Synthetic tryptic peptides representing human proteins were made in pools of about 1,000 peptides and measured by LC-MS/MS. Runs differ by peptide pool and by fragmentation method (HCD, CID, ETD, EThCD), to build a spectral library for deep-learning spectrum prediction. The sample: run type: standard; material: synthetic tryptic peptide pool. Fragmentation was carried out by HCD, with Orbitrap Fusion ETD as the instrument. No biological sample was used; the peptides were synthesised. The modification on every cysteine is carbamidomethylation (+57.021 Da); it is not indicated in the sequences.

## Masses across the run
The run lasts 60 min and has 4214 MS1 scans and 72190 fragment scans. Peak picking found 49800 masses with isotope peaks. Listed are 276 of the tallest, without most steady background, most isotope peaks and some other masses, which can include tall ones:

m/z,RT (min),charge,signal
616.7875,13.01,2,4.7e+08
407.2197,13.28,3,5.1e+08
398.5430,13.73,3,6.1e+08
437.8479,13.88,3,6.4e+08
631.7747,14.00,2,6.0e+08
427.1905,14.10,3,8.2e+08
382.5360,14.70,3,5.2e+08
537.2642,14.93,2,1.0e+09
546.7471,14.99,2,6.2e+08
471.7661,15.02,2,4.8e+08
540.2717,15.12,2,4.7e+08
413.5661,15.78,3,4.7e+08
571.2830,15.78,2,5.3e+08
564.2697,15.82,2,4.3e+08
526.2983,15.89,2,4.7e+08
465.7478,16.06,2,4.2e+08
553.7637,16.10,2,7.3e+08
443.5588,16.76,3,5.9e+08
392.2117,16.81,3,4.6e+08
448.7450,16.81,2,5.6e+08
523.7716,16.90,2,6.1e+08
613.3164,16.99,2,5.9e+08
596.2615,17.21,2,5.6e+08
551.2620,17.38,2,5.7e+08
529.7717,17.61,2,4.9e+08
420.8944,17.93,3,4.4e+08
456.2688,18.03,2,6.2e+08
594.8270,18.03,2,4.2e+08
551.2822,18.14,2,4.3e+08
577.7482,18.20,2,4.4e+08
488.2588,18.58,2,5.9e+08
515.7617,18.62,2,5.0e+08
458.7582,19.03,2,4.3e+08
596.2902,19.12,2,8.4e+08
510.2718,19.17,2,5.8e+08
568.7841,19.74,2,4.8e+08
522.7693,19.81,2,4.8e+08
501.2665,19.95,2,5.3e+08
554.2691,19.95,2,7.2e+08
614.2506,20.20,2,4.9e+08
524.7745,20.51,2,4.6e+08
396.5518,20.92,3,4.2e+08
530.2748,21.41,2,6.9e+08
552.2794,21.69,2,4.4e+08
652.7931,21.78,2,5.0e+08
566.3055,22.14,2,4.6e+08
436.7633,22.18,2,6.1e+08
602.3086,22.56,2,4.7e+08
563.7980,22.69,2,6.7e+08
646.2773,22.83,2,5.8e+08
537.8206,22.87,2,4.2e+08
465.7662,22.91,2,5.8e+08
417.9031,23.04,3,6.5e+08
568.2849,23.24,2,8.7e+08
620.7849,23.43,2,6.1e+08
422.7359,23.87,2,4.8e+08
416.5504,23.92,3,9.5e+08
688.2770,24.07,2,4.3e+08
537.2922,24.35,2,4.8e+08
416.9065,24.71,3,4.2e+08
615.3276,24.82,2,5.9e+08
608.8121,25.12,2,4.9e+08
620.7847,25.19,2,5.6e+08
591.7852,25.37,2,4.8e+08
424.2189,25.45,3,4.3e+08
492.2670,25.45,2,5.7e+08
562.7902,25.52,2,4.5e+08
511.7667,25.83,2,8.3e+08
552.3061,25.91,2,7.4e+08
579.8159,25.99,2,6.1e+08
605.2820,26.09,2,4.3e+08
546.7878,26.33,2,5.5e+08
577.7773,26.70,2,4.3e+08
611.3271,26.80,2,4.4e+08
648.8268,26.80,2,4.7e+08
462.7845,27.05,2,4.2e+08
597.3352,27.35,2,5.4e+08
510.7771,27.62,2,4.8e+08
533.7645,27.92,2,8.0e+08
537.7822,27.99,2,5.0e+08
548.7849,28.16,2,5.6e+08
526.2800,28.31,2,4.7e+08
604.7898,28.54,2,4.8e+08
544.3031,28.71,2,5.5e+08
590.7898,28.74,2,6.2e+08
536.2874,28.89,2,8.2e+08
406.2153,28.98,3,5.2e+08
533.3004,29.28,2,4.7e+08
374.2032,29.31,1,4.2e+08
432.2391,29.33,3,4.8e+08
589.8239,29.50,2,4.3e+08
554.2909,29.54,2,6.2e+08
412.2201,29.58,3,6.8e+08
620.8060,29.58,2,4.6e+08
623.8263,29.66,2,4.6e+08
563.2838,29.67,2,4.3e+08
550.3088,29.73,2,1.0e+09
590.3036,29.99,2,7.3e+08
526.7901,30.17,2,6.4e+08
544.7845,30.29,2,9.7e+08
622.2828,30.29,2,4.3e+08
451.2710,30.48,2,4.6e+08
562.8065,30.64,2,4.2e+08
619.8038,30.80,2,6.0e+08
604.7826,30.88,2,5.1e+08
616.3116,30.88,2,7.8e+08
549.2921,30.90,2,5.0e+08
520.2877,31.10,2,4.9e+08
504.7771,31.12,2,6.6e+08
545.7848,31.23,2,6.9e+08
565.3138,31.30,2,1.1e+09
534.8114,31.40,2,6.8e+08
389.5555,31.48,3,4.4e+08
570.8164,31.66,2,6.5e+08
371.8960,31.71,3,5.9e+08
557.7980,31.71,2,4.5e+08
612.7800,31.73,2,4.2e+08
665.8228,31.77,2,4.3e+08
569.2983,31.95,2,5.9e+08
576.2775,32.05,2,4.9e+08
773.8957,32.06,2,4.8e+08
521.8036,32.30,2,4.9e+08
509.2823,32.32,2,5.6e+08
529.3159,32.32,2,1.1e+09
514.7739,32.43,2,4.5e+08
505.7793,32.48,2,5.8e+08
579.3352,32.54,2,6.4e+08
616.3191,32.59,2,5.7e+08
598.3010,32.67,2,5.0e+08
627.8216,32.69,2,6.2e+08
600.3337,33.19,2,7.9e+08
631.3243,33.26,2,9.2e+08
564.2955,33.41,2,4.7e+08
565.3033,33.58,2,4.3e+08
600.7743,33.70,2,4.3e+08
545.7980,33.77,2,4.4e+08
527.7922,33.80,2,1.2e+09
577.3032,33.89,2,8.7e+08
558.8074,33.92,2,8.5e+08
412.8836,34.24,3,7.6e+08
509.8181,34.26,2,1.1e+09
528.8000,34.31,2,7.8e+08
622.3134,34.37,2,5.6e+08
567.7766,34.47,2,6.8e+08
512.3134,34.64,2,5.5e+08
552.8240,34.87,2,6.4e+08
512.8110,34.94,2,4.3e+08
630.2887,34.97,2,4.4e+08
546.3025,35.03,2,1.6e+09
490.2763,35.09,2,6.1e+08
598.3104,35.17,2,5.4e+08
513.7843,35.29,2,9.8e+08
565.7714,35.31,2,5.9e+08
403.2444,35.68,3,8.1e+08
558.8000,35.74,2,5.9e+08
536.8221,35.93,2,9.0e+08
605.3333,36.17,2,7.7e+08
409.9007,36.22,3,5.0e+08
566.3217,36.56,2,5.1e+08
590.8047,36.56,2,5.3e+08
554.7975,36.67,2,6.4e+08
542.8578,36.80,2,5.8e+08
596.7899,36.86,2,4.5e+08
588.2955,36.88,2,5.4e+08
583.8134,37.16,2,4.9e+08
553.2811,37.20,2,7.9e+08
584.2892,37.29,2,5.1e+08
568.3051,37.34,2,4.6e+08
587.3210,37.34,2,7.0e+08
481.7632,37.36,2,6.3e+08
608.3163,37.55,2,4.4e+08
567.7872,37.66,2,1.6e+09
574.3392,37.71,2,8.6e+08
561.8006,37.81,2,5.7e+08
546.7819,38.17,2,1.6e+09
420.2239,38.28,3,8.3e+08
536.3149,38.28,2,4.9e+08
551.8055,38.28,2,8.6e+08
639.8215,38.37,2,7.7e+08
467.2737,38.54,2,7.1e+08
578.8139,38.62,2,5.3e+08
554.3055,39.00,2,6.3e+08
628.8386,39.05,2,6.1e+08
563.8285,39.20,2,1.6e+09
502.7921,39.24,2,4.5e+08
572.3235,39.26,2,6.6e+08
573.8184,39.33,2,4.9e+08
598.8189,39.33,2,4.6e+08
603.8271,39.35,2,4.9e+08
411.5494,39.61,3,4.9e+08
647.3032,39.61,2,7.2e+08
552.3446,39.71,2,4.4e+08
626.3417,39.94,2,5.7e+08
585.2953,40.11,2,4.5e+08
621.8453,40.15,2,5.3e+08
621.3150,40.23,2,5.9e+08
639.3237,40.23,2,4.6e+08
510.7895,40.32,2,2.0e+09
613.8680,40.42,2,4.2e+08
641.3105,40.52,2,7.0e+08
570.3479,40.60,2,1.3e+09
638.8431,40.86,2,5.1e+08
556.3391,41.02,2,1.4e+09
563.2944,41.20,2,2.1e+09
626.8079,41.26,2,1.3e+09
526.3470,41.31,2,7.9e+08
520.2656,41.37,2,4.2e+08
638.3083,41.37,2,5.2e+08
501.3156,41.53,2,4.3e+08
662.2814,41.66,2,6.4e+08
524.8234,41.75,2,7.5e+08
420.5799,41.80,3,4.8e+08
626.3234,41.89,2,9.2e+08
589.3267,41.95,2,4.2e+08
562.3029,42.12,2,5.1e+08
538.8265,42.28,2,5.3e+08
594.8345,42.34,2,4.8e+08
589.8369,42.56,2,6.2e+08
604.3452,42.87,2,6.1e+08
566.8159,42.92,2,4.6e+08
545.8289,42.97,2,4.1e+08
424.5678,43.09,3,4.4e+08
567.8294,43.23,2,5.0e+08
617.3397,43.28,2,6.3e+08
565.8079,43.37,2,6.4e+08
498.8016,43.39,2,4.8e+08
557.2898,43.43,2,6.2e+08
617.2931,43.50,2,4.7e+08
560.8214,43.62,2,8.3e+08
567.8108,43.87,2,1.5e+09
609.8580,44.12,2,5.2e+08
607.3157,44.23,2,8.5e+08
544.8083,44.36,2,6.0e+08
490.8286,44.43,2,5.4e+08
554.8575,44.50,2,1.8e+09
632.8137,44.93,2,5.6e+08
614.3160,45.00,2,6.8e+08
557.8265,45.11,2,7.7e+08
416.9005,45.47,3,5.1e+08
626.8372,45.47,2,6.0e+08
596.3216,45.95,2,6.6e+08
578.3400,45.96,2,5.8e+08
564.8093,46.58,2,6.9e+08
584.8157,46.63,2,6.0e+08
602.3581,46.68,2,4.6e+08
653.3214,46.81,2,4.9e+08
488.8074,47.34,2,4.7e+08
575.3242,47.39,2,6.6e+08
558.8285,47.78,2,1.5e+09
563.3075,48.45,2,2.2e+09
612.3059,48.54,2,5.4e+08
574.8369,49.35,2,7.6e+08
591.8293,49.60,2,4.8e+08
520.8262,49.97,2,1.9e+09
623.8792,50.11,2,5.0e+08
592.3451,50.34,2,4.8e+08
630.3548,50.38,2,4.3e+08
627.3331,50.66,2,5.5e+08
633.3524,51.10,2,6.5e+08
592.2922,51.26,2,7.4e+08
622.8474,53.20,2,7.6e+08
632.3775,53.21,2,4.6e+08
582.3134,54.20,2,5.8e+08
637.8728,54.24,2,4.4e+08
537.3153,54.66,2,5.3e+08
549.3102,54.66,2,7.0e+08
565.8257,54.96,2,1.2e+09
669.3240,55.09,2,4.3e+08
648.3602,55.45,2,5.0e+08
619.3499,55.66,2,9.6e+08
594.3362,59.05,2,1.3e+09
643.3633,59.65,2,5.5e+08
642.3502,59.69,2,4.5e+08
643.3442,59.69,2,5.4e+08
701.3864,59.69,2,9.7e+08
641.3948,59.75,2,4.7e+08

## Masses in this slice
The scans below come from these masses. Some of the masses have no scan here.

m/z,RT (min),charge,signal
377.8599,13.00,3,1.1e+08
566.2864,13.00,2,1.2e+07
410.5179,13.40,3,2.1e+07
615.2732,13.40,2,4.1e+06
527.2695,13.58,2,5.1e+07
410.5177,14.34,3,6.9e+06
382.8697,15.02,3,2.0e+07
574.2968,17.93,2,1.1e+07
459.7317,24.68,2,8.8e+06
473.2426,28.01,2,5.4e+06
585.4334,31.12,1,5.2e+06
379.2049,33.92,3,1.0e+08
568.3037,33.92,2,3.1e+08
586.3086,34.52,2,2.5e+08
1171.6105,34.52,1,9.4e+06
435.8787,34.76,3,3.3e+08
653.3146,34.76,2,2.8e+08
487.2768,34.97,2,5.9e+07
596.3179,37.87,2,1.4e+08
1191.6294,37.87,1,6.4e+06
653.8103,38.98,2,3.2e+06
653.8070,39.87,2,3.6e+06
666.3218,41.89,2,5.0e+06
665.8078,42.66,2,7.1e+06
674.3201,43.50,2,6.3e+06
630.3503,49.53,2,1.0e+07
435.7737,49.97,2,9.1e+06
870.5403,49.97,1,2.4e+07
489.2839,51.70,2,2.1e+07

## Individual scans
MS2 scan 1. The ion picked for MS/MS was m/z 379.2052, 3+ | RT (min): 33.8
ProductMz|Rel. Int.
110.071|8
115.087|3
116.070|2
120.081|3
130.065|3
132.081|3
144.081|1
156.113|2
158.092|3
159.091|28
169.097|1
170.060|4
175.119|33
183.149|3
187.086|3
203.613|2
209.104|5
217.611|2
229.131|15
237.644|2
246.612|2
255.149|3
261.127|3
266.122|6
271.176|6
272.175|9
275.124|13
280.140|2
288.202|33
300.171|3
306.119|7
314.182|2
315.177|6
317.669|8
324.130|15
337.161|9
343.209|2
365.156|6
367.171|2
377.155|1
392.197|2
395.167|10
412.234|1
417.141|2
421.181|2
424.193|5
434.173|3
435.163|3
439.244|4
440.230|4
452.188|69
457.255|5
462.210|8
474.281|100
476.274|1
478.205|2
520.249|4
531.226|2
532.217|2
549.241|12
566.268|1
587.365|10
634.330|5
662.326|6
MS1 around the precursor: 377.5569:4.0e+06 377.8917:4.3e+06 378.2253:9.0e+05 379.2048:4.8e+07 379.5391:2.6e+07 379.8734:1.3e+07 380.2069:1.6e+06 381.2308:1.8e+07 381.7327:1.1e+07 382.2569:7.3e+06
Interpreted peaks: imm(H) (110.07) | y1-NH3+ (158.09) | imm(W) (159.09) | y1+ (175.12) | internal AH (209.10) | y3-NH3++ (229.13) | y3++ (237.64) | b6-H2O++ (266.12) | y2-NH3+ (271.18) | internal IW-CO (272.18) | b6++ (275.12) | internal AHA (280.14) | y2+ (288.20) | internal IW (300.17) | b3-H2O+ (306.12) | b3+ (324.13) | internal AHAG (337.16) | a4+ (367.17) | b4-H2O+ (377.16) | b4+ (395.17) | a5+ (424.19) | b5-H2O+ (434.17) | b5+ (452.19) | y3-NH3+ (457.26) | y3+ (474.28) | b6-H2O+ (531.23) | b6+ (549.24) | y4+ (587.37) | a7+ (634.33) | b7+ (662.33)
Putative peptide: DAHAGPIWLR, almost certain

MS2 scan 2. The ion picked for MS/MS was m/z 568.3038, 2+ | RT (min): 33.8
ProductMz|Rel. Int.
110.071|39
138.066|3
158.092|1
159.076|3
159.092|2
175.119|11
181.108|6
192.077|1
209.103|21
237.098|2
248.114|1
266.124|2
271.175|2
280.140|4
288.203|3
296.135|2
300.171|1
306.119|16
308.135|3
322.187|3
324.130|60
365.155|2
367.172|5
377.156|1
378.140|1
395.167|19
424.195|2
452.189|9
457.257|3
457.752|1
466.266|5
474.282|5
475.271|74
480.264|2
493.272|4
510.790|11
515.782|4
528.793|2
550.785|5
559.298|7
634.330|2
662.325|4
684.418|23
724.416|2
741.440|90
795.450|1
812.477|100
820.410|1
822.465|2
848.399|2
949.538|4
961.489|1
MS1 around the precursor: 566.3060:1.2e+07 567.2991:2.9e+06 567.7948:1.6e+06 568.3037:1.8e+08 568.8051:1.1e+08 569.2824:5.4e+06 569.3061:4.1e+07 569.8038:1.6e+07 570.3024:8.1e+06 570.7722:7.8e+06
Same neutral mass as scan 1, in a different charge state and at about the same time. Shared peaks include scan 1's b3+, b4+, b5+, b7+, y1+, y2+ and y3+.
Interpreted peaks: imm(H) (110.07) | y1-NH3+ (158.09) | a2+ (159.08) | imm(W) (159.09) | y1+ (175.12) | internal AH-CO (181.11) | internal AH (209.10) | internal HAG (266.12) | y2-NH3+ (271.18) | internal AHA (280.14) | y2+ (288.20) | a3+ (296.14) | internal IW (300.17) | b3-H2O+ (306.12) | b3+ (324.13) | a4+ (367.17) | b4-H2O+ (377.16) | b4+ (395.17) | a5+ (424.20) | b5+ (452.19) | y3-NH3+ (457.26) | y3+ (474.28) | y8++ (475.27) | y9++ (510.79) | precursor-H2O++ (559.30) | a7+ (634.33) | b7+ (662.33) | y5+ (684.42) | y6-NH3+ (724.42) | y6+ (741.44) | y7-NH3+ (795.45) | y7+ (812.48) | a8+ (820.41) | b8+ (848.40) | y8+ (949.54) | b9+ (961.49)
Putative peptide: DAHAGPIWLR, almost certain

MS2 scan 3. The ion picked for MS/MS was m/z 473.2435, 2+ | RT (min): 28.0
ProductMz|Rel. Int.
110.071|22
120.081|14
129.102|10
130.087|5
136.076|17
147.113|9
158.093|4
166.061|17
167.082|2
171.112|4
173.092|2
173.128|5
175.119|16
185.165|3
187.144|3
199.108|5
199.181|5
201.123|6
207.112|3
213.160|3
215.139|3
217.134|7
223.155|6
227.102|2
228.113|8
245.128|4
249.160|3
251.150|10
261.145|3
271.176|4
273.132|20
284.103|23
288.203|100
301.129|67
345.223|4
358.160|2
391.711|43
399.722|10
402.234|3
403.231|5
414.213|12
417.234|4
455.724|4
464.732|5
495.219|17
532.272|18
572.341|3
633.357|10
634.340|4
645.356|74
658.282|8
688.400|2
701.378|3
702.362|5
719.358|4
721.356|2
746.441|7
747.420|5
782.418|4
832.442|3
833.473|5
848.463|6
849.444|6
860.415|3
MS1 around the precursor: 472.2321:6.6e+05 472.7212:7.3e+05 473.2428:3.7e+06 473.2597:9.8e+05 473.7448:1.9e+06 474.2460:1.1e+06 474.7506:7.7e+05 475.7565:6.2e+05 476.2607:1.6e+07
Interpreted peaks: imm(H) (110.07) | imm(Y) (136.08) | y1-NH3+ (158.09) | y1+ (175.12) | internal HL-CO (223.16) | internal HL (251.15) | y2-NH3+ (271.18) | a2+ (273.13) | y2+ (288.20) | b2+ (301.13) | internal LED (358.16) | y6++ (391.71) | y3+ (403.23) | b3+ (414.21) | precursor-NH3++ (464.73) | internal HLED (495.22) | y4+ (532.27) | y5+ (645.36) | b5+ (658.28) | y6+ (782.42)
Putative peptide: YHLEDLR, almost certain

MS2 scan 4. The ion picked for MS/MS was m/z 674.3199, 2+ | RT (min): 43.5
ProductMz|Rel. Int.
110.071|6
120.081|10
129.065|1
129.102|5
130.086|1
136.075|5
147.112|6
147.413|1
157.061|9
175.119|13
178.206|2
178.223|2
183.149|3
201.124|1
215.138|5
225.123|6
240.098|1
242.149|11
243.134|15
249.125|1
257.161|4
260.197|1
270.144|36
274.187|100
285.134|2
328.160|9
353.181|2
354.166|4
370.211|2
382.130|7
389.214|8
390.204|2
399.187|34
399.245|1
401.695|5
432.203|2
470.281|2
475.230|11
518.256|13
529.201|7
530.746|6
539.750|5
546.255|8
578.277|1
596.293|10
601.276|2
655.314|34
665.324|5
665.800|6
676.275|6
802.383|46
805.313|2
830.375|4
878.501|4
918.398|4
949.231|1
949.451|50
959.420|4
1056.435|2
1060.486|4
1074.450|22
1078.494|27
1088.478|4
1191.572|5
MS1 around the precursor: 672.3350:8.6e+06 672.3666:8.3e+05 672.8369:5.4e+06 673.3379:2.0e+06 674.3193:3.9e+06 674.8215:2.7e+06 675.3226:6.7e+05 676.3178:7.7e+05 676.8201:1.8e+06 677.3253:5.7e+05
Interpreted peaks: imm(H) (110.07) | imm(F) (120.08) | a1+ (129.07) | b1+ (157.06) | y1+ (175.12) | internal LE-CO (215.14) | internal LE-H2O (225.12) | a2+ (242.15) | internal LE (243.13) | y2-NH3+ (257.16) | b2+ (270.14) | y2+ (274.19) | internal FH (285.13) | y5++ (328.16) | internal HED (382.13) | y3+ (389.21) | internal LEF (390.20) | b3+ (399.19) | y6++ (401.70) | internal FFH (432.20) | y7++ (475.23) | y4+ (518.26) | internal FHED (529.20) | y8-H2O++ (530.75) | y8++ (539.75) | b4+ (546.26) | y9++ (596.29) | y5+ (655.31) | precursor-NH3++ (665.80) | y6+ (802.38) | b6+ (830.38) | y7+ (949.45) | b7+ (959.42) | b8-H2O+ (1056.44) | y8-H2O+ (1060.49) | b8+ (1074.45) | y8+ (1078.49) | y9+ (1191.57)
Putative peptide: [Acetyl]-NLEFFHEDVR, highly likely

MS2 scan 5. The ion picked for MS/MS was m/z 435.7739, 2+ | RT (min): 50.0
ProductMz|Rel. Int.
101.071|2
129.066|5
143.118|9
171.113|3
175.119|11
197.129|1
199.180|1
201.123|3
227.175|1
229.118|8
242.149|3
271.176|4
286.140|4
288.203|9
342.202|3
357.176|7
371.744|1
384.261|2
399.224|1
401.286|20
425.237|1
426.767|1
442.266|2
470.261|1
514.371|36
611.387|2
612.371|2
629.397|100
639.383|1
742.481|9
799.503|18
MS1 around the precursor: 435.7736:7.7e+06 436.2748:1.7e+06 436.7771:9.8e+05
Interpreted peaks: a2+ (101.07) | b2+ (129.07) | internal GI-CO (143.12) | internal GI (171.11) | y1+ (175.12) | internal LI-CO (199.18) | internal ID-CO (201.12) | internal LI (227.18) | internal ID (229.12) | b3+ (242.15) | y2-NH3+ (271.18) | internal GID (286.14) | y2+ (288.20) | internal IDL (342.20) | b4+ (357.18) | y6++ (371.74) | y3-NH3+ (384.26) | internal GIDL (399.22) | y3+ (401.29) | precursor-H2O++ (426.77) | a5+ (442.27) | b5+ (470.26) | y4+ (514.37) | y5-H2O+ (611.39) | y5-NH3+ (612.37) | y5+ (629.40) | y6+ (742.48) | y7+ (799.50)
Putative peptide: AGIDLILR, almost certain

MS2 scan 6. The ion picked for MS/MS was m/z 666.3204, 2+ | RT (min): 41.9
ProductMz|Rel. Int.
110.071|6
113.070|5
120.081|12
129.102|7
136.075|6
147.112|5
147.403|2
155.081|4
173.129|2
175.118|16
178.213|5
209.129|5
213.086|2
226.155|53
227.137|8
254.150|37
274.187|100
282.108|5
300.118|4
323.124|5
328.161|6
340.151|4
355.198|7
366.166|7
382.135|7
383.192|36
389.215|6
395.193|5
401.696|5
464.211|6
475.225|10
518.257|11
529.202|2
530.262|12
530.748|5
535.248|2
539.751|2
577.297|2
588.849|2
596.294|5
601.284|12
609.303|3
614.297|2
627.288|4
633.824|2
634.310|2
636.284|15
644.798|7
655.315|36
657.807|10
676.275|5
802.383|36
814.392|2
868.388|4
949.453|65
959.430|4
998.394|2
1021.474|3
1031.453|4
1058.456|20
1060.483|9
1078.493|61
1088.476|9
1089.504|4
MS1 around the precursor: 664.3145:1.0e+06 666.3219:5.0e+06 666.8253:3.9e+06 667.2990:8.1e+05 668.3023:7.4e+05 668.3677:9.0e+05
Compared with scan 4, this peptide measures about 16.00 Da lighter. Shared peaks include that scan's y5++, y6+, y6++, y7+, y7++, y8+, y8++ and y9++. Shifted by that mass: scan 4's b2+ to 254.15, b3+ to 383.19, b4+ to 530.26, b6+ to 814.39, b8+ to 1058.46.
Interpreted peaks: imm(H) (110.07) | a1+ (113.07) | imm(F) (120.08) | y1+ (175.12) | a2+ (226.16) | b2+ (254.15) | y2+ (274.19) | y5++ (328.16) | a3+ (355.20) | b3-NH3+ (366.17) | internal HED (382.14) | b3+ (383.19) | y3+ (389.22) | y6++ (401.70) | y7++ (475.23) | y4+ (518.26) | internal FHED (529.20) | b4+ (530.26) | y8-H2O++ (530.75) | y8++ (539.75) | y9++ (596.29) | y5+ (655.32) | precursor-NH3++ (657.81) | y6+ (802.38) | b6+ (814.39) | y7+ (949.45) | b8+ (1058.46) | y8-H2O+ (1060.48) | y8+ (1078.49)
Putative peptide: [Delta:H(2)C(2)]-NLEFFHEDVR, more likely than not

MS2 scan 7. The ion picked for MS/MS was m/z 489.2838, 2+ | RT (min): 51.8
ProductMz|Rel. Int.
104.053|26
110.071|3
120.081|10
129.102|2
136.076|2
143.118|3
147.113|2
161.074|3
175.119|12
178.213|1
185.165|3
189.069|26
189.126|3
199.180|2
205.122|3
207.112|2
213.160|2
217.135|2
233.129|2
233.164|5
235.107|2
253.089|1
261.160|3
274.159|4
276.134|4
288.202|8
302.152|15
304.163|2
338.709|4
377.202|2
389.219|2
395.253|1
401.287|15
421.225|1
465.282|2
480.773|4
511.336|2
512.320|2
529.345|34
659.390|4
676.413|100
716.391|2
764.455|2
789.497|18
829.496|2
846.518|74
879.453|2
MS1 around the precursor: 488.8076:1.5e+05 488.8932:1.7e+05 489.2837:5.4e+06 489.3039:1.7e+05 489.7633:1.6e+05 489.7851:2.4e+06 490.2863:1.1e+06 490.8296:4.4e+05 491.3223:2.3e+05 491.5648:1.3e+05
Interpreted peaks: imm(M) (104.05) | imm(F) (120.08) | a2+ (161.07) | y1+ (175.12) | b2+ (189.07) | internal IF-CO (233.16) | internal IF (261.16) | a3+ (274.16) | internal FQ (276.13) | y2+ (288.20) | b3+ (302.15) | y5++ (338.71) | internal IFQ (389.22) | y6++ (395.25) | y3+ (401.29) | precursor-NH3++ (480.77) | y4-H2O+ (511.34) | y4-NH3+ (512.32) | y4+ (529.35) | y5-NH3+ (659.39) | y5+ (676.41) | y6+ (789.50) | y7-NH3+ (829.50) | y7+ (846.52)
Putative peptide: MGIFQLLR, almost certain

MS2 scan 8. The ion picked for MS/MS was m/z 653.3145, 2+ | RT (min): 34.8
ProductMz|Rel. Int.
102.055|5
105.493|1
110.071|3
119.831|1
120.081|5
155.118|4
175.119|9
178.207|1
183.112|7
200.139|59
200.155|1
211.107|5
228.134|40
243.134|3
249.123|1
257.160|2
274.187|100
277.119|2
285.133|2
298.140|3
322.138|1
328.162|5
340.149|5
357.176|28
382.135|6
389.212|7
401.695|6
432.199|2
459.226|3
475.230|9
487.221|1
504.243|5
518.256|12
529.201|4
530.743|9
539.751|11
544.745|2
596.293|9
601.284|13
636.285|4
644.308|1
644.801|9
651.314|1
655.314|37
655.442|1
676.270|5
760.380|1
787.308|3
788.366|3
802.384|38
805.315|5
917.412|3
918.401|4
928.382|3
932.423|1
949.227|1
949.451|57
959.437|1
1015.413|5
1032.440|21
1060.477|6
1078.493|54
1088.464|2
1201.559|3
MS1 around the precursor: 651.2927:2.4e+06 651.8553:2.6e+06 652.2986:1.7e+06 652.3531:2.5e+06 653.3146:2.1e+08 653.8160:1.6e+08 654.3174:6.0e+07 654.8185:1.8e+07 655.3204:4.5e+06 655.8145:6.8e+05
Against scan 4, this peptide measures about 42.01 Da lighter. Shared peaks include that scan's y5++, y6+, y6++, y7+, y7++, y8+, y8++ and y9++. Shifted by that mass: scan 4's b2+ to 228.13, b3+ to 357.18, b4+ to 504.24, b6+ to 788.37, b7+ to 917.41.
Interpreted peaks: imm(E) (102.06) | imm(H) (110.07) | imm(F) (120.08) | y1+ (175.12) | a2+ (200.14) | b2-NH3+ (211.11) | b2+ (228.13) | internal LE (243.13) | internal EF-CO (249.12) | y2-NH3+ (257.16) | y2+ (274.19) | internal EF (277.12) | internal FH (285.13) | y5++ (328.16) | b3-NH3+ (340.15) | b3+ (357.18) | internal HED (382.14) | y3+ (389.21) | y6++ (401.70) | internal FFH (432.20) | y7++ (475.23) | b4-NH3+ (487.22) | b4+ (504.24) | y4+ (518.26) | internal FHED (529.20) | y8-H2O++ (530.74) | y8++ (539.75) | y9++ (596.29) | precursor-H2O++ (644.31) | precursor-NH3++ (644.80) | b5+ (651.31) | y5+ (655.31) | a6+ (760.38) | b6+ (788.37) | y6+ (802.38) | b7+ (917.41) | y7-NH3+ (932.42) | y7+ (949.45) | b8-NH3+ (1015.41) | b8+ (1032.44) | y8-H2O+ (1060.48) | y8+ (1078.49)
Putative peptide: NLEFFHEDVR, almost certain

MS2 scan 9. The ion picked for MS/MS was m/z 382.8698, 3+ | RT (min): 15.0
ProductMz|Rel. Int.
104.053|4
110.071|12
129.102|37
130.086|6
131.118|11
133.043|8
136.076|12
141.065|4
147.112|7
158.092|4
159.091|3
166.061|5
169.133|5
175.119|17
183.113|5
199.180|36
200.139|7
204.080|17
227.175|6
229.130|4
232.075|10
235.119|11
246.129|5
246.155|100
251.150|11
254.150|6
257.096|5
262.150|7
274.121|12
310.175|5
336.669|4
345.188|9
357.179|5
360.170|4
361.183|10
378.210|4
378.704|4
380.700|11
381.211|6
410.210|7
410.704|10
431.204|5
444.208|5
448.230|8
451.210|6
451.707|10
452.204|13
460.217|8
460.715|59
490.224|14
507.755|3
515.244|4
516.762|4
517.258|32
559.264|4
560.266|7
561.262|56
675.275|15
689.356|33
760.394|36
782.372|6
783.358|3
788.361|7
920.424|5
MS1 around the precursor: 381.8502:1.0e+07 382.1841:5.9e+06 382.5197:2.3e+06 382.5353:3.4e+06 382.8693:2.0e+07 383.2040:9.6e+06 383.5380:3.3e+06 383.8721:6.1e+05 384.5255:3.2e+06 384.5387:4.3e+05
Interpreted peaks: imm(C(cam)) (133.04) | y1-NH3+ (158.09) | y1+ (175.12) | a2+ (199.18) | internal AK (200.14) | internal CA-CO (204.08) | b2+ (227.18) | y2-NH3+ (229.13) | internal CA (232.08) | internal LC-CO (246.13) | y2+ (246.16) | internal LC (274.12) | y6-NH3++ (336.67) | internal CAK (360.17) | y3+ (361.18) | y7++ (380.70) | internal CAKA (431.20) | internal KAEN[Deamidated] (444.21) | y8-H2O++ (451.71) | y8-NH3++ (452.20) | y8++ (460.72) | y4+ (490.22) | y9++ (517.26) | y5+ (561.26) | y6+ (689.36) | y7+ (760.39) | y8+ (920.42)
Putative peptide: ILCAKAEN[Deamidated]AR, almost certain

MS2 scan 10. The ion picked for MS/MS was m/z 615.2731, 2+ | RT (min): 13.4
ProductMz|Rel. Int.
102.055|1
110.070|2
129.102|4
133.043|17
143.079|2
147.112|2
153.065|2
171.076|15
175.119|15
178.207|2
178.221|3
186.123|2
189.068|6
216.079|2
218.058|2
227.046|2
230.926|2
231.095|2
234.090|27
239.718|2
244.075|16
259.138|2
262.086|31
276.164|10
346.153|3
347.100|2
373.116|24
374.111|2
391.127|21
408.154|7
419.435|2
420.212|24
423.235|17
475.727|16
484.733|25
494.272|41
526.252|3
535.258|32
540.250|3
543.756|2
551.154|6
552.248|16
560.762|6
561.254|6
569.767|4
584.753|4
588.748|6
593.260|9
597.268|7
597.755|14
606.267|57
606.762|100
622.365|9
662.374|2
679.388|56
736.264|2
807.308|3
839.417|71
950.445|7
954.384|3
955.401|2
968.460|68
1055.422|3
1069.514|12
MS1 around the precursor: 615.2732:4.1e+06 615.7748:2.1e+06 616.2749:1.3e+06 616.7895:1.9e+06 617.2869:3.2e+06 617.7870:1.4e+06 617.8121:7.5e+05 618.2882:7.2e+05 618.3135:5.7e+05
Interpreted peaks: imm(E) (102.06) | a1+ (133.04) | y1+ (175.12) | internal GK (186.12) | internal CG (218.06) | internal TE (231.10) | a2+ (234.09) | b2-H2O+ (244.08) | y2-NH3+ (259.14) | b2+ (262.09) | y2+ (276.16) | internal CGK (346.15) | internal ECG (347.10) | b3-H2O+ (373.12) | b3+ (391.13) | y7++ (420.21) | y3+ (423.24) | y8-H2O++ (475.73) | y8++ (484.73) | y4+ (494.27) | y9-H2O++ (526.25) | y9++ (535.26) | b4+ (551.15) | precursor-H2O++ (606.27) | precursor-NH3++ (606.76) | y5+ (622.37) | y6+ (679.39) | b6+ (736.26) | b7+ (807.31) | y7+ (839.42) | y8-H2O+ (950.45) | b8+ (954.38) | b8+ iso1 (955.40) | y8+ (968.46) | b9+ (1055.42) | y9+ (1069.51)
Putative peptide: CTECGKAFTR, almost certain

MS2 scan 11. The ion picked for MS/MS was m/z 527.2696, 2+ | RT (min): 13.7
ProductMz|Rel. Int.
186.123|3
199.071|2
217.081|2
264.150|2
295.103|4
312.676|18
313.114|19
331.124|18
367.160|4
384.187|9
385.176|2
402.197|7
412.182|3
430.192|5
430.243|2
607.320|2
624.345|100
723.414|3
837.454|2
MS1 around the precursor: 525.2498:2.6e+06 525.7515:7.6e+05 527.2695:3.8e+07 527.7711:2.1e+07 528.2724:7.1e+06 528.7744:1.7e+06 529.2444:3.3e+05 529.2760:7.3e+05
Interpreted peaks: b2-H2O+ (199.07) | b2+ (217.08) | y5++ (264.15) | y6++ (312.68) | b3-H2O+ (313.11) | b3+ (331.12) | a4+ (402.20) | b4-H2O+ (412.18) | b4+ (430.19) | y4+ (430.24) | y6-NH3+ (607.32) | y6+ (624.35) | y7+ (723.41) | y8+ (837.45)
Putative peptide: ESNVPPPSAR, almost certain

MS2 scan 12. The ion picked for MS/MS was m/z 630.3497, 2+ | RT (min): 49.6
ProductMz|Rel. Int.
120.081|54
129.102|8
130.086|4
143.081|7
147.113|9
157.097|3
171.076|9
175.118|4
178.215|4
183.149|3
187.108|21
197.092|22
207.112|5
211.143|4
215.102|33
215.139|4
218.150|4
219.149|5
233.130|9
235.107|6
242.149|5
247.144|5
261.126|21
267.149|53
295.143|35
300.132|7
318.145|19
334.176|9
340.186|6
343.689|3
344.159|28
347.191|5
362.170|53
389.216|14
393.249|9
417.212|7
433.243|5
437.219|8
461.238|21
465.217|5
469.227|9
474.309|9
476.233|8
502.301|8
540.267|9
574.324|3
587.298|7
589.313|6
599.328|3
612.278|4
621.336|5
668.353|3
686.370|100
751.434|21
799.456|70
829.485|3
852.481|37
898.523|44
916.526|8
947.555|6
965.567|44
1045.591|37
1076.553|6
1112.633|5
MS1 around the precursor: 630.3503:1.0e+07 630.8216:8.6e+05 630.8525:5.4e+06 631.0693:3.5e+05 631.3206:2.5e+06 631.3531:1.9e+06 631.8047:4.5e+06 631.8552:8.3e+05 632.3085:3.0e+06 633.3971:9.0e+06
Interpreted peaks: imm(F) (120.08) | y1-H2O+ (129.10) | y1-NH3+ (130.09) | y1+ (147.11) | internal LP-CO (183.15) | a2+ (187.11) | b2-H2O+ (197.09) | internal SF-CO (207.11) | internal LP (211.14) | b2+ (215.10) | y2+ (218.15) | internal FV-CO (219.15) | internal SF (235.11) | internal FV (247.14) | a3+ (334.18) | internal PLE (340.19) | y6++ (343.69) | b3-H2O+ (344.16) | y3+ (347.19) | b3+ (362.17) | a4+ (433.24) | b4+ (461.24) | internal PLEE (469.23) | y4+ (476.23) | internal PLEEA (540.27) | b5+ (574.32) | y5+ (589.31) | precursor-H2O++ (621.34) | y6-H2O+ (668.35) | y6+ (686.37) | y7+ (799.46) | y8+ (898.52) | y9+ (1045.59)
Putative peptide: [Delta:H(2)C(2)]-TSFVLPLEEAK, more likely than not

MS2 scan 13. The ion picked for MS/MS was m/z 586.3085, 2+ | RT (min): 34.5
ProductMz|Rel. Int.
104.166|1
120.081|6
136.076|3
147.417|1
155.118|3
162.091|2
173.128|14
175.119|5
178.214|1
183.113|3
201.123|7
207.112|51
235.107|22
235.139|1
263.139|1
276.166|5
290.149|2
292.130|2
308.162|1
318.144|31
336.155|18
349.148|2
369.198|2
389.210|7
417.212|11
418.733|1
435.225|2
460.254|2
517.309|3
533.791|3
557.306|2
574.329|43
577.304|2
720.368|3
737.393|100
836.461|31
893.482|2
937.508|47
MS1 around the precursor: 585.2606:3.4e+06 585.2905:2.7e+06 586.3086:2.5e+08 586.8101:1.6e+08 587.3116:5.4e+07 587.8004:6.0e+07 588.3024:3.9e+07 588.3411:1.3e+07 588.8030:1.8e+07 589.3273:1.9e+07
Interpreted peaks: imm(F) (120.08) | imm(Y) (136.08) | internal TV-CO (173.13) | y1+ (175.12) | internal TV-H2O (183.11) | internal TV (201.12) | a2+ (207.11) | b2+ (235.11) | internal VY-CO (235.14) | internal VY (263.14) | y2+ (276.17) | a3+ (308.16) | b3-H2O+ (318.14) | b3+ (336.16) | internal YGQ (349.15) | y6++ (369.20) | b4-H2O+ (417.21) | y7++ (418.73) | b4+ (435.23) | y8-H2O++ (460.25) | y4+ (517.31) | y9-H2O++ (533.79) | y5-NH3+ (557.31) | y5+ (574.33) | precursor-H2O++ (577.30) | y6-NH3+ (720.37) | y6+ (737.39) | y7+ (836.46) | y8+ (937.51)
Putative peptide: SFTVYGQLTR, almost certain

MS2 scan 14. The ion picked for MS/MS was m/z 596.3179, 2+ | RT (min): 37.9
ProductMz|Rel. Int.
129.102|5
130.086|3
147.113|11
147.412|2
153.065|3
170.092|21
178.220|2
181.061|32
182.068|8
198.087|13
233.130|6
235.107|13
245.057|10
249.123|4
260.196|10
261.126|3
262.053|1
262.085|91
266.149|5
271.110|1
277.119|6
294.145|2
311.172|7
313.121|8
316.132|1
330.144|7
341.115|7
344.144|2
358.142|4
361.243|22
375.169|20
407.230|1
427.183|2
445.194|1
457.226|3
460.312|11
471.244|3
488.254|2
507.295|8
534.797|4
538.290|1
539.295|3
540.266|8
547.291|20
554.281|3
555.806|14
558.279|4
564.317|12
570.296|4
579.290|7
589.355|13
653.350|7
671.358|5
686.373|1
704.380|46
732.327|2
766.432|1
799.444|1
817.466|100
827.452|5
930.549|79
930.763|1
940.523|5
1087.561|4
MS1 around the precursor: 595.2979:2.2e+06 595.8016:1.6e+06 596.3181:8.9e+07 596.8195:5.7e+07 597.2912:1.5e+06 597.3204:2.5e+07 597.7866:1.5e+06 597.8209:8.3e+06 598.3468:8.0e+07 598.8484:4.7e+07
Interpreted peaks: y1-H2O+ (129.10) | y1-NH3+ (130.09) | y1+ (147.11) | b2-CH4SO+ (198.09) | internal M[Oxidation]I-CO (233.13) | b2-NH3+ (245.06) | y2+ (260.20) | internal M[Oxidation]I (261.13) | b2+ (262.09) | b3-CH4SO+ (311.17) | internal DEV (344.14) | b3-NH3+ (358.14) | y3+ (361.24) | b3+ (375.17) | internal DEVT (445.19) | internal LDEV (457.23) | y4+ (460.31) | internal ILDE (471.24) | b4+ (488.25) | y9-CH4SO++ (507.30) | y9++ (539.30) | precursor-CH4SO++ (564.32) | y5+ (589.36) | y6-H2O+ (686.37) | y6+ (704.38) | b6+ (732.33) | y7+ (817.47) | y8+ (930.55)
Putative peptide: NM[Oxidation]ILDEVTLK, almost certain

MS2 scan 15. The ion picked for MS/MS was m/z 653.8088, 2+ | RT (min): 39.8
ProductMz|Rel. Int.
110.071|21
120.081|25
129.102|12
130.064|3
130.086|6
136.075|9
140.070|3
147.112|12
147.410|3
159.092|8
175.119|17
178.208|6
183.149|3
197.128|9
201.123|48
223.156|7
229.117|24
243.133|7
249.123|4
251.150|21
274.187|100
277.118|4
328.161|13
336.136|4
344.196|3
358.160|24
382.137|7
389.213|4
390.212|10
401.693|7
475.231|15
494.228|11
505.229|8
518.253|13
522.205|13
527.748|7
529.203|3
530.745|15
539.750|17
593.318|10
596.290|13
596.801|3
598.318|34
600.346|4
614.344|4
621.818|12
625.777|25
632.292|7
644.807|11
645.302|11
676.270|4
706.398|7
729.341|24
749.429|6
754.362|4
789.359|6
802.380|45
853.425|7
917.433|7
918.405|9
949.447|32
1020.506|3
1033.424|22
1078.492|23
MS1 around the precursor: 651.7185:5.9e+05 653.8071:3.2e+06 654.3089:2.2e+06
Against scan 8, the neutral mass is about 0.99 Da heavier. The peaks in common include that scan's y5++, y6+, y6++, y7+, y7++, y8+, y8++ and y9++. Moved by the same mass: that scan's b2+ to 229.12, b3+ to 358.16, b4+ to 505.23, b6+ to 789.36, b7+ to 918.41.
Interpreted peaks: imm(H) (110.07) | imm(F) (120.08) | y1+ (175.12) | a2+ (201.12) | b2+ (229.12) | internal LE (243.13) | internal EF-CO (249.12) | y2+ (274.19) | internal EF (277.12) | y5++ (328.16) | b3+ (358.16) | internal HED (382.14) | y3+ (389.21) | y6++ (401.69) | y7++ (475.23) | b4+ (505.23) | y4+ (518.25) | internal FHED (529.20) | y8-H2O++ (530.75) | y8++ (539.75) | y9++ (596.29) | y9++ iso1 (596.80) | precursor-H2O++ (644.81) | precursor-H2O++ iso1 (645.30) | b6+ (789.36) | y6+ (802.38) | b7+ (918.41) | y7+ (949.45) | b8+ (1033.42) | y8+ (1078.49)
Putative peptide: N[Deamidated]LEFFHEDVR, almost certain

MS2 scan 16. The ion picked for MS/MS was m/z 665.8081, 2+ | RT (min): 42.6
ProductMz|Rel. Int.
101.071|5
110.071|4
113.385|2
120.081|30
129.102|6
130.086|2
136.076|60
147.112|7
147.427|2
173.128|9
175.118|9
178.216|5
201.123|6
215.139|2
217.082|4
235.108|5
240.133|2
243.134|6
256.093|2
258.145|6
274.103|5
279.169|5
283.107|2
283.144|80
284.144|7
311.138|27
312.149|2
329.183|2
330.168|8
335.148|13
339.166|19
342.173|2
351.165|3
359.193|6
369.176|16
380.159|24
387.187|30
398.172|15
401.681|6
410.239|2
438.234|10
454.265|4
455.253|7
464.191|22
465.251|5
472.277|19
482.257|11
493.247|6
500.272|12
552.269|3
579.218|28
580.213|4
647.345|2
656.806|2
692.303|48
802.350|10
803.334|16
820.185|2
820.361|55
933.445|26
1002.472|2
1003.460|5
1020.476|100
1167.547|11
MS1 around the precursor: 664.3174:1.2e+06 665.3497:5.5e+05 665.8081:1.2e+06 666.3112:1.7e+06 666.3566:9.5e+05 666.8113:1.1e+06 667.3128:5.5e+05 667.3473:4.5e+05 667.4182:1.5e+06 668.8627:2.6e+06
Interpreted peaks: imm(Q) (101.07) | imm(F) (120.08) | imm(Y) (136.08) | internal SL-CO (173.13) | y1+ (175.12) | internal SL (201.12) | internal FS (235.11) | a2+ (283.14) | a2+ iso1 (284.14) | b2+ (311.14) | internal SLQ (329.18) | y2+ (335.15) | b3-H2O+ (380.16) | b3+ (398.17) | y6-H2O++ (401.68) | y3+ (464.19) | b4-H2O+ (493.25) | y4+ (579.22) | y4+ iso1 (580.21) | precursor-H2O++ (656.81) | y5+ (692.30) | y6-H2O+ (802.35) | y6-NH3+ (803.33) | y6+ (820.36) | y7+ (933.45) | y8-H2O+ (1002.47) | y8+ (1020.48) | y9+ (1167.55)
Putative peptide: YFSLQLDECR, almost certain

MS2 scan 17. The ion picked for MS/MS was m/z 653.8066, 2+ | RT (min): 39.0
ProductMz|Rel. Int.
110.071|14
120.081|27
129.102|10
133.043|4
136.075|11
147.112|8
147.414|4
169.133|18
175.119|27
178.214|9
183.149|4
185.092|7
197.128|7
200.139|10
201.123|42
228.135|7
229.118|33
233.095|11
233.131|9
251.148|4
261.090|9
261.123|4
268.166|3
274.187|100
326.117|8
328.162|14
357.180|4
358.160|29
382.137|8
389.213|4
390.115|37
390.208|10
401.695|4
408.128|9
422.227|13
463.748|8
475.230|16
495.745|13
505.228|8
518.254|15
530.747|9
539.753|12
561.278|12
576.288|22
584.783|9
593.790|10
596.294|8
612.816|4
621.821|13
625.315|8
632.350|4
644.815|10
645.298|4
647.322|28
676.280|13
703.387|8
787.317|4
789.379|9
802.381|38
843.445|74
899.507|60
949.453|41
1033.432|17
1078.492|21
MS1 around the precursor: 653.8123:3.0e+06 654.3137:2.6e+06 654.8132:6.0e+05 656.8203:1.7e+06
Same precursor as scan 15. Shared peaks include that scan's y5++, y6+, y6++, y7+, y7++, y8+, y8++ and y9++.
Interpreted peaks: imm(H) (110.07) | imm(F) (120.08) | y1+ (175.12) | a2+ (201.12) | b2+ (229.12) | y2+ (274.19) | y5++ (328.16) | b3+ (358.16) | internal HED (382.14) | y3+ (389.21) | internal LEF (390.21) | y6++ (401.70) | y7++ (475.23) | b4+ (505.23) | y4+ (518.25) | y8-H2O++ (530.75) | y8++ (539.75) | y9++ (596.29) | precursor-NH3++ (645.30) | y6+ (802.38) | y7+ (949.45) | b8+ (1033.43) | y8+ (1078.49)
Putative peptide: N[Deamidated]LEFFHEDVR, almost certain

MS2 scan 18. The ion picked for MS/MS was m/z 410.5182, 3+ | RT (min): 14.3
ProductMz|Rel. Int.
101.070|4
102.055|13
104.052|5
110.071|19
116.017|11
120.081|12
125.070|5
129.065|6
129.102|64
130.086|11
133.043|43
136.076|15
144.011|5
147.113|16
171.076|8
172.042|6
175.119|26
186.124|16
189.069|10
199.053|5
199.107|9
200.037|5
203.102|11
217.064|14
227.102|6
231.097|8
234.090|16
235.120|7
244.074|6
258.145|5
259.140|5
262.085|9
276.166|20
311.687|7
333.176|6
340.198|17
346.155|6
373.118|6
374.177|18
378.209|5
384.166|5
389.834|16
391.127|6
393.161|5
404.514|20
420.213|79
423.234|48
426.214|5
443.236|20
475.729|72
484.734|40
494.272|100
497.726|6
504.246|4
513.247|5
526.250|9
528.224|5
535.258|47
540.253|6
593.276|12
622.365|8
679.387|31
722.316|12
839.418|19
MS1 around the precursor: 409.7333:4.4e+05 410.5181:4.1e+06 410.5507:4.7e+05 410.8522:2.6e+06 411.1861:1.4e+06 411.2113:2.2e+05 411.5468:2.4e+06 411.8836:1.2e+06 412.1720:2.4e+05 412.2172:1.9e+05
The same neutral mass as scan 10, at another charge. Recurring here: scan 10's y3+, y4+, y5+, y6+, y7+, y7++, y8++ and y9++.
Interpreted peaks: imm(E) (102.06) | imm(F) (120.08) | a1+ (133.04) | y1+ (175.12) | internal GK (186.12) | internal TE-CO (203.10) | internal TE (231.10) | a2+ (234.09) | b2-H2O+ (244.07) | y2-NH3+ (259.14) | b2+ (262.09) | y2+ (276.17) | y5++ (311.69) | y6++ (340.20) | internal CGK (346.16) | b3-H2O+ (373.12) | b3+ (391.13) | precursor-H2O+++ (404.51) | y7++ (420.21) | y3+ (423.23) | y8-H2O++ (475.73) | y8++ (484.73) | y4+ (494.27) | y9-H2O++ (526.25) | y9++ (535.26) | y5+ (622.37) | y6+ (679.39) | y7+ (839.42)
Putative peptide: CTECGKAFTR, almost certain

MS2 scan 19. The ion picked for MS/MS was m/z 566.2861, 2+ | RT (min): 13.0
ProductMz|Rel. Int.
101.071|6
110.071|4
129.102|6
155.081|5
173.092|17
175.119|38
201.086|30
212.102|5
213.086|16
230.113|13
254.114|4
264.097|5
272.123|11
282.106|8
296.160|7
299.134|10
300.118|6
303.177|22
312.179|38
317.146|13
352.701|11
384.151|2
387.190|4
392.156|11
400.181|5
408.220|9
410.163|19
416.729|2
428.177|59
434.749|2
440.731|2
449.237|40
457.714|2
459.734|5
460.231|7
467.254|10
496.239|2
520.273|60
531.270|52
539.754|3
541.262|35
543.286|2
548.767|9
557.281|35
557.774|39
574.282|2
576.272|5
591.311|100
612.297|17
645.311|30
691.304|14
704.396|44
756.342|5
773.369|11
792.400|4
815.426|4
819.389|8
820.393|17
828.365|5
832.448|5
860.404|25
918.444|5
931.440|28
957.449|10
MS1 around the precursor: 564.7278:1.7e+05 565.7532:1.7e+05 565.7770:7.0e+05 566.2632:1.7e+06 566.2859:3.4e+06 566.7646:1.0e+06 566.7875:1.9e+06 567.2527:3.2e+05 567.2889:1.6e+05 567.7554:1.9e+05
Interpreted peaks: imm(Q) (101.07) | imm(H) (110.07) | y1+ (175.12) | internal TQ-H2O (212.10) | internal TQ (230.11) | a3+ (272.12) | b3-H2O+ (282.11) | y5++ (296.16) | internal STQ-H2O (299.13) | b3+ (300.12) | y2+ (312.18) | internal STQ (317.15) | y6++ (352.70) | a4+ (400.18) | y7-NH3++ (408.22) | b4-H2O+ (410.16) | y7++ (416.73) | b4+ (428.18) | y3+ (449.24) | y8++ (467.25) | y4+ (520.27) | b5+ (541.26) | precursor-H2O++ (557.28) | precursor-NH3++ (557.77) | y5-NH3+ (574.28) | y5+ (591.31) | b6+ (612.30) | y6+ (704.40) | a8+ (792.40) | y7-NH3+ (815.43) | b8+ (820.39) | y7+ (832.45) | b9+ (957.45)
Putative peptide: [Gln->pyro-Glu]-QSTQLAAHHR, almost certain

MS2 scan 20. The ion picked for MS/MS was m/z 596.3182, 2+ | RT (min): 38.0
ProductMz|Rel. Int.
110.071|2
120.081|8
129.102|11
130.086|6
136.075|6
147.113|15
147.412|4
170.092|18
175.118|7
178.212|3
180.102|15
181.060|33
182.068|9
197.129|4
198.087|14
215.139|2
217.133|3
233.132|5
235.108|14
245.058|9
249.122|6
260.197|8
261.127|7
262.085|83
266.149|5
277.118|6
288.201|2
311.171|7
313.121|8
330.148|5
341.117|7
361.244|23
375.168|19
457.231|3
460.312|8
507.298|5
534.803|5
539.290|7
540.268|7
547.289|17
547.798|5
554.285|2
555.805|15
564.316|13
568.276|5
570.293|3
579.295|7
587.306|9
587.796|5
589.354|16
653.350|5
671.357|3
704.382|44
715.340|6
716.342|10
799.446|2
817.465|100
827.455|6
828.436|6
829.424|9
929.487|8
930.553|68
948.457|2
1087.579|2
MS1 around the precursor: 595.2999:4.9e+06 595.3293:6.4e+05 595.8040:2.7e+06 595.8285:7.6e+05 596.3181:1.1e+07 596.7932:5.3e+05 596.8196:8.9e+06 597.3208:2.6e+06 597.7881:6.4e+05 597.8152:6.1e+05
The same precursor as scan 14 and at about the same time. Recurring here: that scan's y2+, y3+, y4+, y5+, y6+, y7+, y8+ and y9++.
Interpreted peaks: y1-H2O+ (129.10) | y1-NH3+ (130.09) | y1+ (147.11) | internal TL-H2O (197.13) | b2-CH4SO+ (198.09) | internal TL (215.14) | internal M[Oxidation]I-CO (233.13) | b2-NH3+ (245.06) | y2+ (260.20) | internal M[Oxidation]I (261.13) | b2+ (262.09) | b3-CH4SO+ (311.17) | y3+ (361.24) | b3+ (375.17) | internal LDEV (457.23) | y4+ (460.31) | y9-CH4SO++ (507.30) | y9++ (539.29) | precursor-CH4SO++ (564.32) | precursor-H2O++ (587.31) | y5+ (589.35) | y6+ (704.38) | y7+ (817.47) | y8+ (930.55)
Putative peptide: NM[Oxidation]ILDEVTLK, almost certain

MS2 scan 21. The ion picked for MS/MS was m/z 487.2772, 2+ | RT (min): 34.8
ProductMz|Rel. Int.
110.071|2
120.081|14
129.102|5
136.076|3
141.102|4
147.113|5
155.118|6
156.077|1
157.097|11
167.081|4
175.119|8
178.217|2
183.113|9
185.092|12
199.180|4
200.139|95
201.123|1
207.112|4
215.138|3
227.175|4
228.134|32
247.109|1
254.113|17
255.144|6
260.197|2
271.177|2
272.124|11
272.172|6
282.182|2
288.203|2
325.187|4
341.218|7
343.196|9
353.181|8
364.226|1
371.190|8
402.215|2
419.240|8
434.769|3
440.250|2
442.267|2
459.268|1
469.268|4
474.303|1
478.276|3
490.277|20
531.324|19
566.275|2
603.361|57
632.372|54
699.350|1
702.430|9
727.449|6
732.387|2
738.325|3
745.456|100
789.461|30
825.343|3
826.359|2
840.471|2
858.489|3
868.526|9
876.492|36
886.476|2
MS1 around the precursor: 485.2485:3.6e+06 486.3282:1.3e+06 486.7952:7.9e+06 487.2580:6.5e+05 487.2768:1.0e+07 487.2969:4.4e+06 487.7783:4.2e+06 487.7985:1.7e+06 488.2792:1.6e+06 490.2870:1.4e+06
Interpreted peaks: imm(F) (120.08) | a2+ (157.10) | b2-H2O+ (167.08) | y1+ (175.12) | b2+ (185.09) | b3-H2O+ (254.11) | y2-NH3+ (255.14) | b3+ (272.12) | y2+ (272.17) | a4+ (343.20) | b4-H2O+ (353.18) | b4+ (371.19) | y3-NH3+ (402.22) | y3+ (419.24) | precursor-H2O++ (478.28) | y4+ (490.28) | y5+ (603.36) | y6+ (702.43) | y7+ (789.46) | y8-H2O+ (858.49) | y8+ (876.49)
Putative peptide: PSSVLAFPR, almost certain

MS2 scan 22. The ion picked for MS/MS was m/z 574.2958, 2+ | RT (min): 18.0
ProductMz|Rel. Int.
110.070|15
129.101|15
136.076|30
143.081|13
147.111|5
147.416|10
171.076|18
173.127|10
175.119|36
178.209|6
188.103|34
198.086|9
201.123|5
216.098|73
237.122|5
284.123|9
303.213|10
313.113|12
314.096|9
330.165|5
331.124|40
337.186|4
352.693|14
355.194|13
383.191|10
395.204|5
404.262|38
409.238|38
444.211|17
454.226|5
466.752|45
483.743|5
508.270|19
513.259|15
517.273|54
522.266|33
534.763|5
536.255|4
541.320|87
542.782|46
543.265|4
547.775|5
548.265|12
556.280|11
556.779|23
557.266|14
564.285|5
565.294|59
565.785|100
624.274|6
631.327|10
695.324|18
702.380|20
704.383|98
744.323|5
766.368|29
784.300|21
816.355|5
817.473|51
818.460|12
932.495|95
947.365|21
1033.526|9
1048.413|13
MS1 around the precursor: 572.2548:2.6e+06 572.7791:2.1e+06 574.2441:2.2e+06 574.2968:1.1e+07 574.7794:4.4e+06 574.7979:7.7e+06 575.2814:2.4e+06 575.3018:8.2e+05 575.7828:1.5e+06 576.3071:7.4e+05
Interpreted peaks: imm(H) (110.07) | imm(Y) (136.08) | y1+ (175.12) | a2+ (188.10) | b2-H2O+ (198.09) | b2+ (216.10) | y2+ (303.21) | b3-H2O+ (313.11) | b3-NH3+ (314.10) | internal TDL (330.17) | b3+ (331.12) | y5++ (352.69) | y3+ (404.26) | y6++ (409.24) | b4+ (444.21) | y7++ (466.75) | y8-H2O++ (508.27) | y8++ (517.27) | y4+ (541.32) | precursor-H2O++ (565.29) | precursor-NH3++ (565.79) | y5+ (704.38) | b6+ (744.32) | y6+ (817.47) | y7+ (932.50) | y8+ (1033.53)
Putative peptide: NTDLYHTKR, almost certain

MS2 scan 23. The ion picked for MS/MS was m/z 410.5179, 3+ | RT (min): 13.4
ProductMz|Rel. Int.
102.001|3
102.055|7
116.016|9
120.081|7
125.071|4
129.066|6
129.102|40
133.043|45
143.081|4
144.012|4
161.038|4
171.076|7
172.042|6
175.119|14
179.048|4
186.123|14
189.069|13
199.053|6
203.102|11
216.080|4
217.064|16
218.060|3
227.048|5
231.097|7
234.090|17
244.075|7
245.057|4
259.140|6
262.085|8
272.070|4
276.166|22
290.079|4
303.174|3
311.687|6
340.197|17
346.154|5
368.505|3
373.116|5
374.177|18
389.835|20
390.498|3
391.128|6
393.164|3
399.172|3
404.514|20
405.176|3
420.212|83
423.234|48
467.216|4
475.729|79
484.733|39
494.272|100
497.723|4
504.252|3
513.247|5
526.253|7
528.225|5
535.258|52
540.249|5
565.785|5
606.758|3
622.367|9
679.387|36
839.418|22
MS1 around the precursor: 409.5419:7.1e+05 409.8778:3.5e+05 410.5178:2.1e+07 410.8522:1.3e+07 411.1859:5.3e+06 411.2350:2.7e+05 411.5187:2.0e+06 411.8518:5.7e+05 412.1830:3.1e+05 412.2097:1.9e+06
The same neutral mass as scan 10, in a different charge state and at about the same time. The peaks in common include that scan's y3+, y4+, y5+, y6+, y7+, y7++, y8++ and y9++.
Interpreted peaks: imm(E) (102.06) | imm(F) (120.08) | a1+ (133.04) | y1+ (175.12) | internal GK (186.12) | internal TE-CO (203.10) | internal CG (218.06) | internal TE (231.10) | a2+ (234.09) | b2-H2O+ (244.08) | y2-NH3+ (259.14) | b2+ (262.09) | internal EC-H2O (272.07) | y2+ (276.17) | internal EC (290.08) | y5-NH3++ (303.17) | y5++ (311.69) | y6++ (340.20) | internal CGK (346.15) | b3-H2O+ (373.12) | b3+ (391.13) | precursor-H2O+++ (404.51) | y7++ (420.21) | y3+ (423.23) | y8-H2O++ (475.73) | y8++ (484.73) | y4+ (494.27) | y9-H2O++ (526.25) | y9++ (535.26) | y5+ (622.37) | y6+ (679.39) | y7+ (839.42)
Putative peptide: CTECGKAFTR, almost certain

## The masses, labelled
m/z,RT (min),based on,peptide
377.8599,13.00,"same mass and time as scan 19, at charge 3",[Gln->pyro-Glu]-QSTQLAAHHR
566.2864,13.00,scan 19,[Gln->pyro-Glu]-QSTQLAAHHR
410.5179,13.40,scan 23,CTECGKAFTR
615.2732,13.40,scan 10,CTECGKAFTR
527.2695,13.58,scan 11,ESNVPPPSAR
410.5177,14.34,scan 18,CTECGKAFTR
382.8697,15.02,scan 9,ILCAKAEN[Deamidated]AR
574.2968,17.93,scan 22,NTDLYHTKR
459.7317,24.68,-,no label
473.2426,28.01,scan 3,YHLEDLR
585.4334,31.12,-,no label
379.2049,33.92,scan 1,DAHAGPIWLR
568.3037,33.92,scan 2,DAHAGPIWLR
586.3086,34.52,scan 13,SFTVYGQLTR
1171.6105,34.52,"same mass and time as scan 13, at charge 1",SFTVYGQLTR
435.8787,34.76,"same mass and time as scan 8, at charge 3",NLEFFHEDVR
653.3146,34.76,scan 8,NLEFFHEDVR
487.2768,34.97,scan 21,PSSVLAFPR
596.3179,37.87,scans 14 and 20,NM[Oxidation]ILDEVTLK
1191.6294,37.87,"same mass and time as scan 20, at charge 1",NM[Oxidation]ILDEVTLK
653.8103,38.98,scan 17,N[Deamidated]LEFFHEDVR
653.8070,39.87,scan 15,N[Deamidated]LEFFHEDVR
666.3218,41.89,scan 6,[Delta:H(2)C(2)]-NLEFFHEDVR (uncertain)
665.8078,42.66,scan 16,YFSLQLDECR
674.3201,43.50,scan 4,[Acetyl]-NLEFFHEDVR
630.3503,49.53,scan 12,[Delta:H(2)C(2)]-TSFVLPLEEAK (uncertain)
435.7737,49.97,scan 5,AGIDLILR
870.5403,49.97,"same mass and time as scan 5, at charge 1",AGIDLILR
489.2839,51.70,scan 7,MGIFQLLR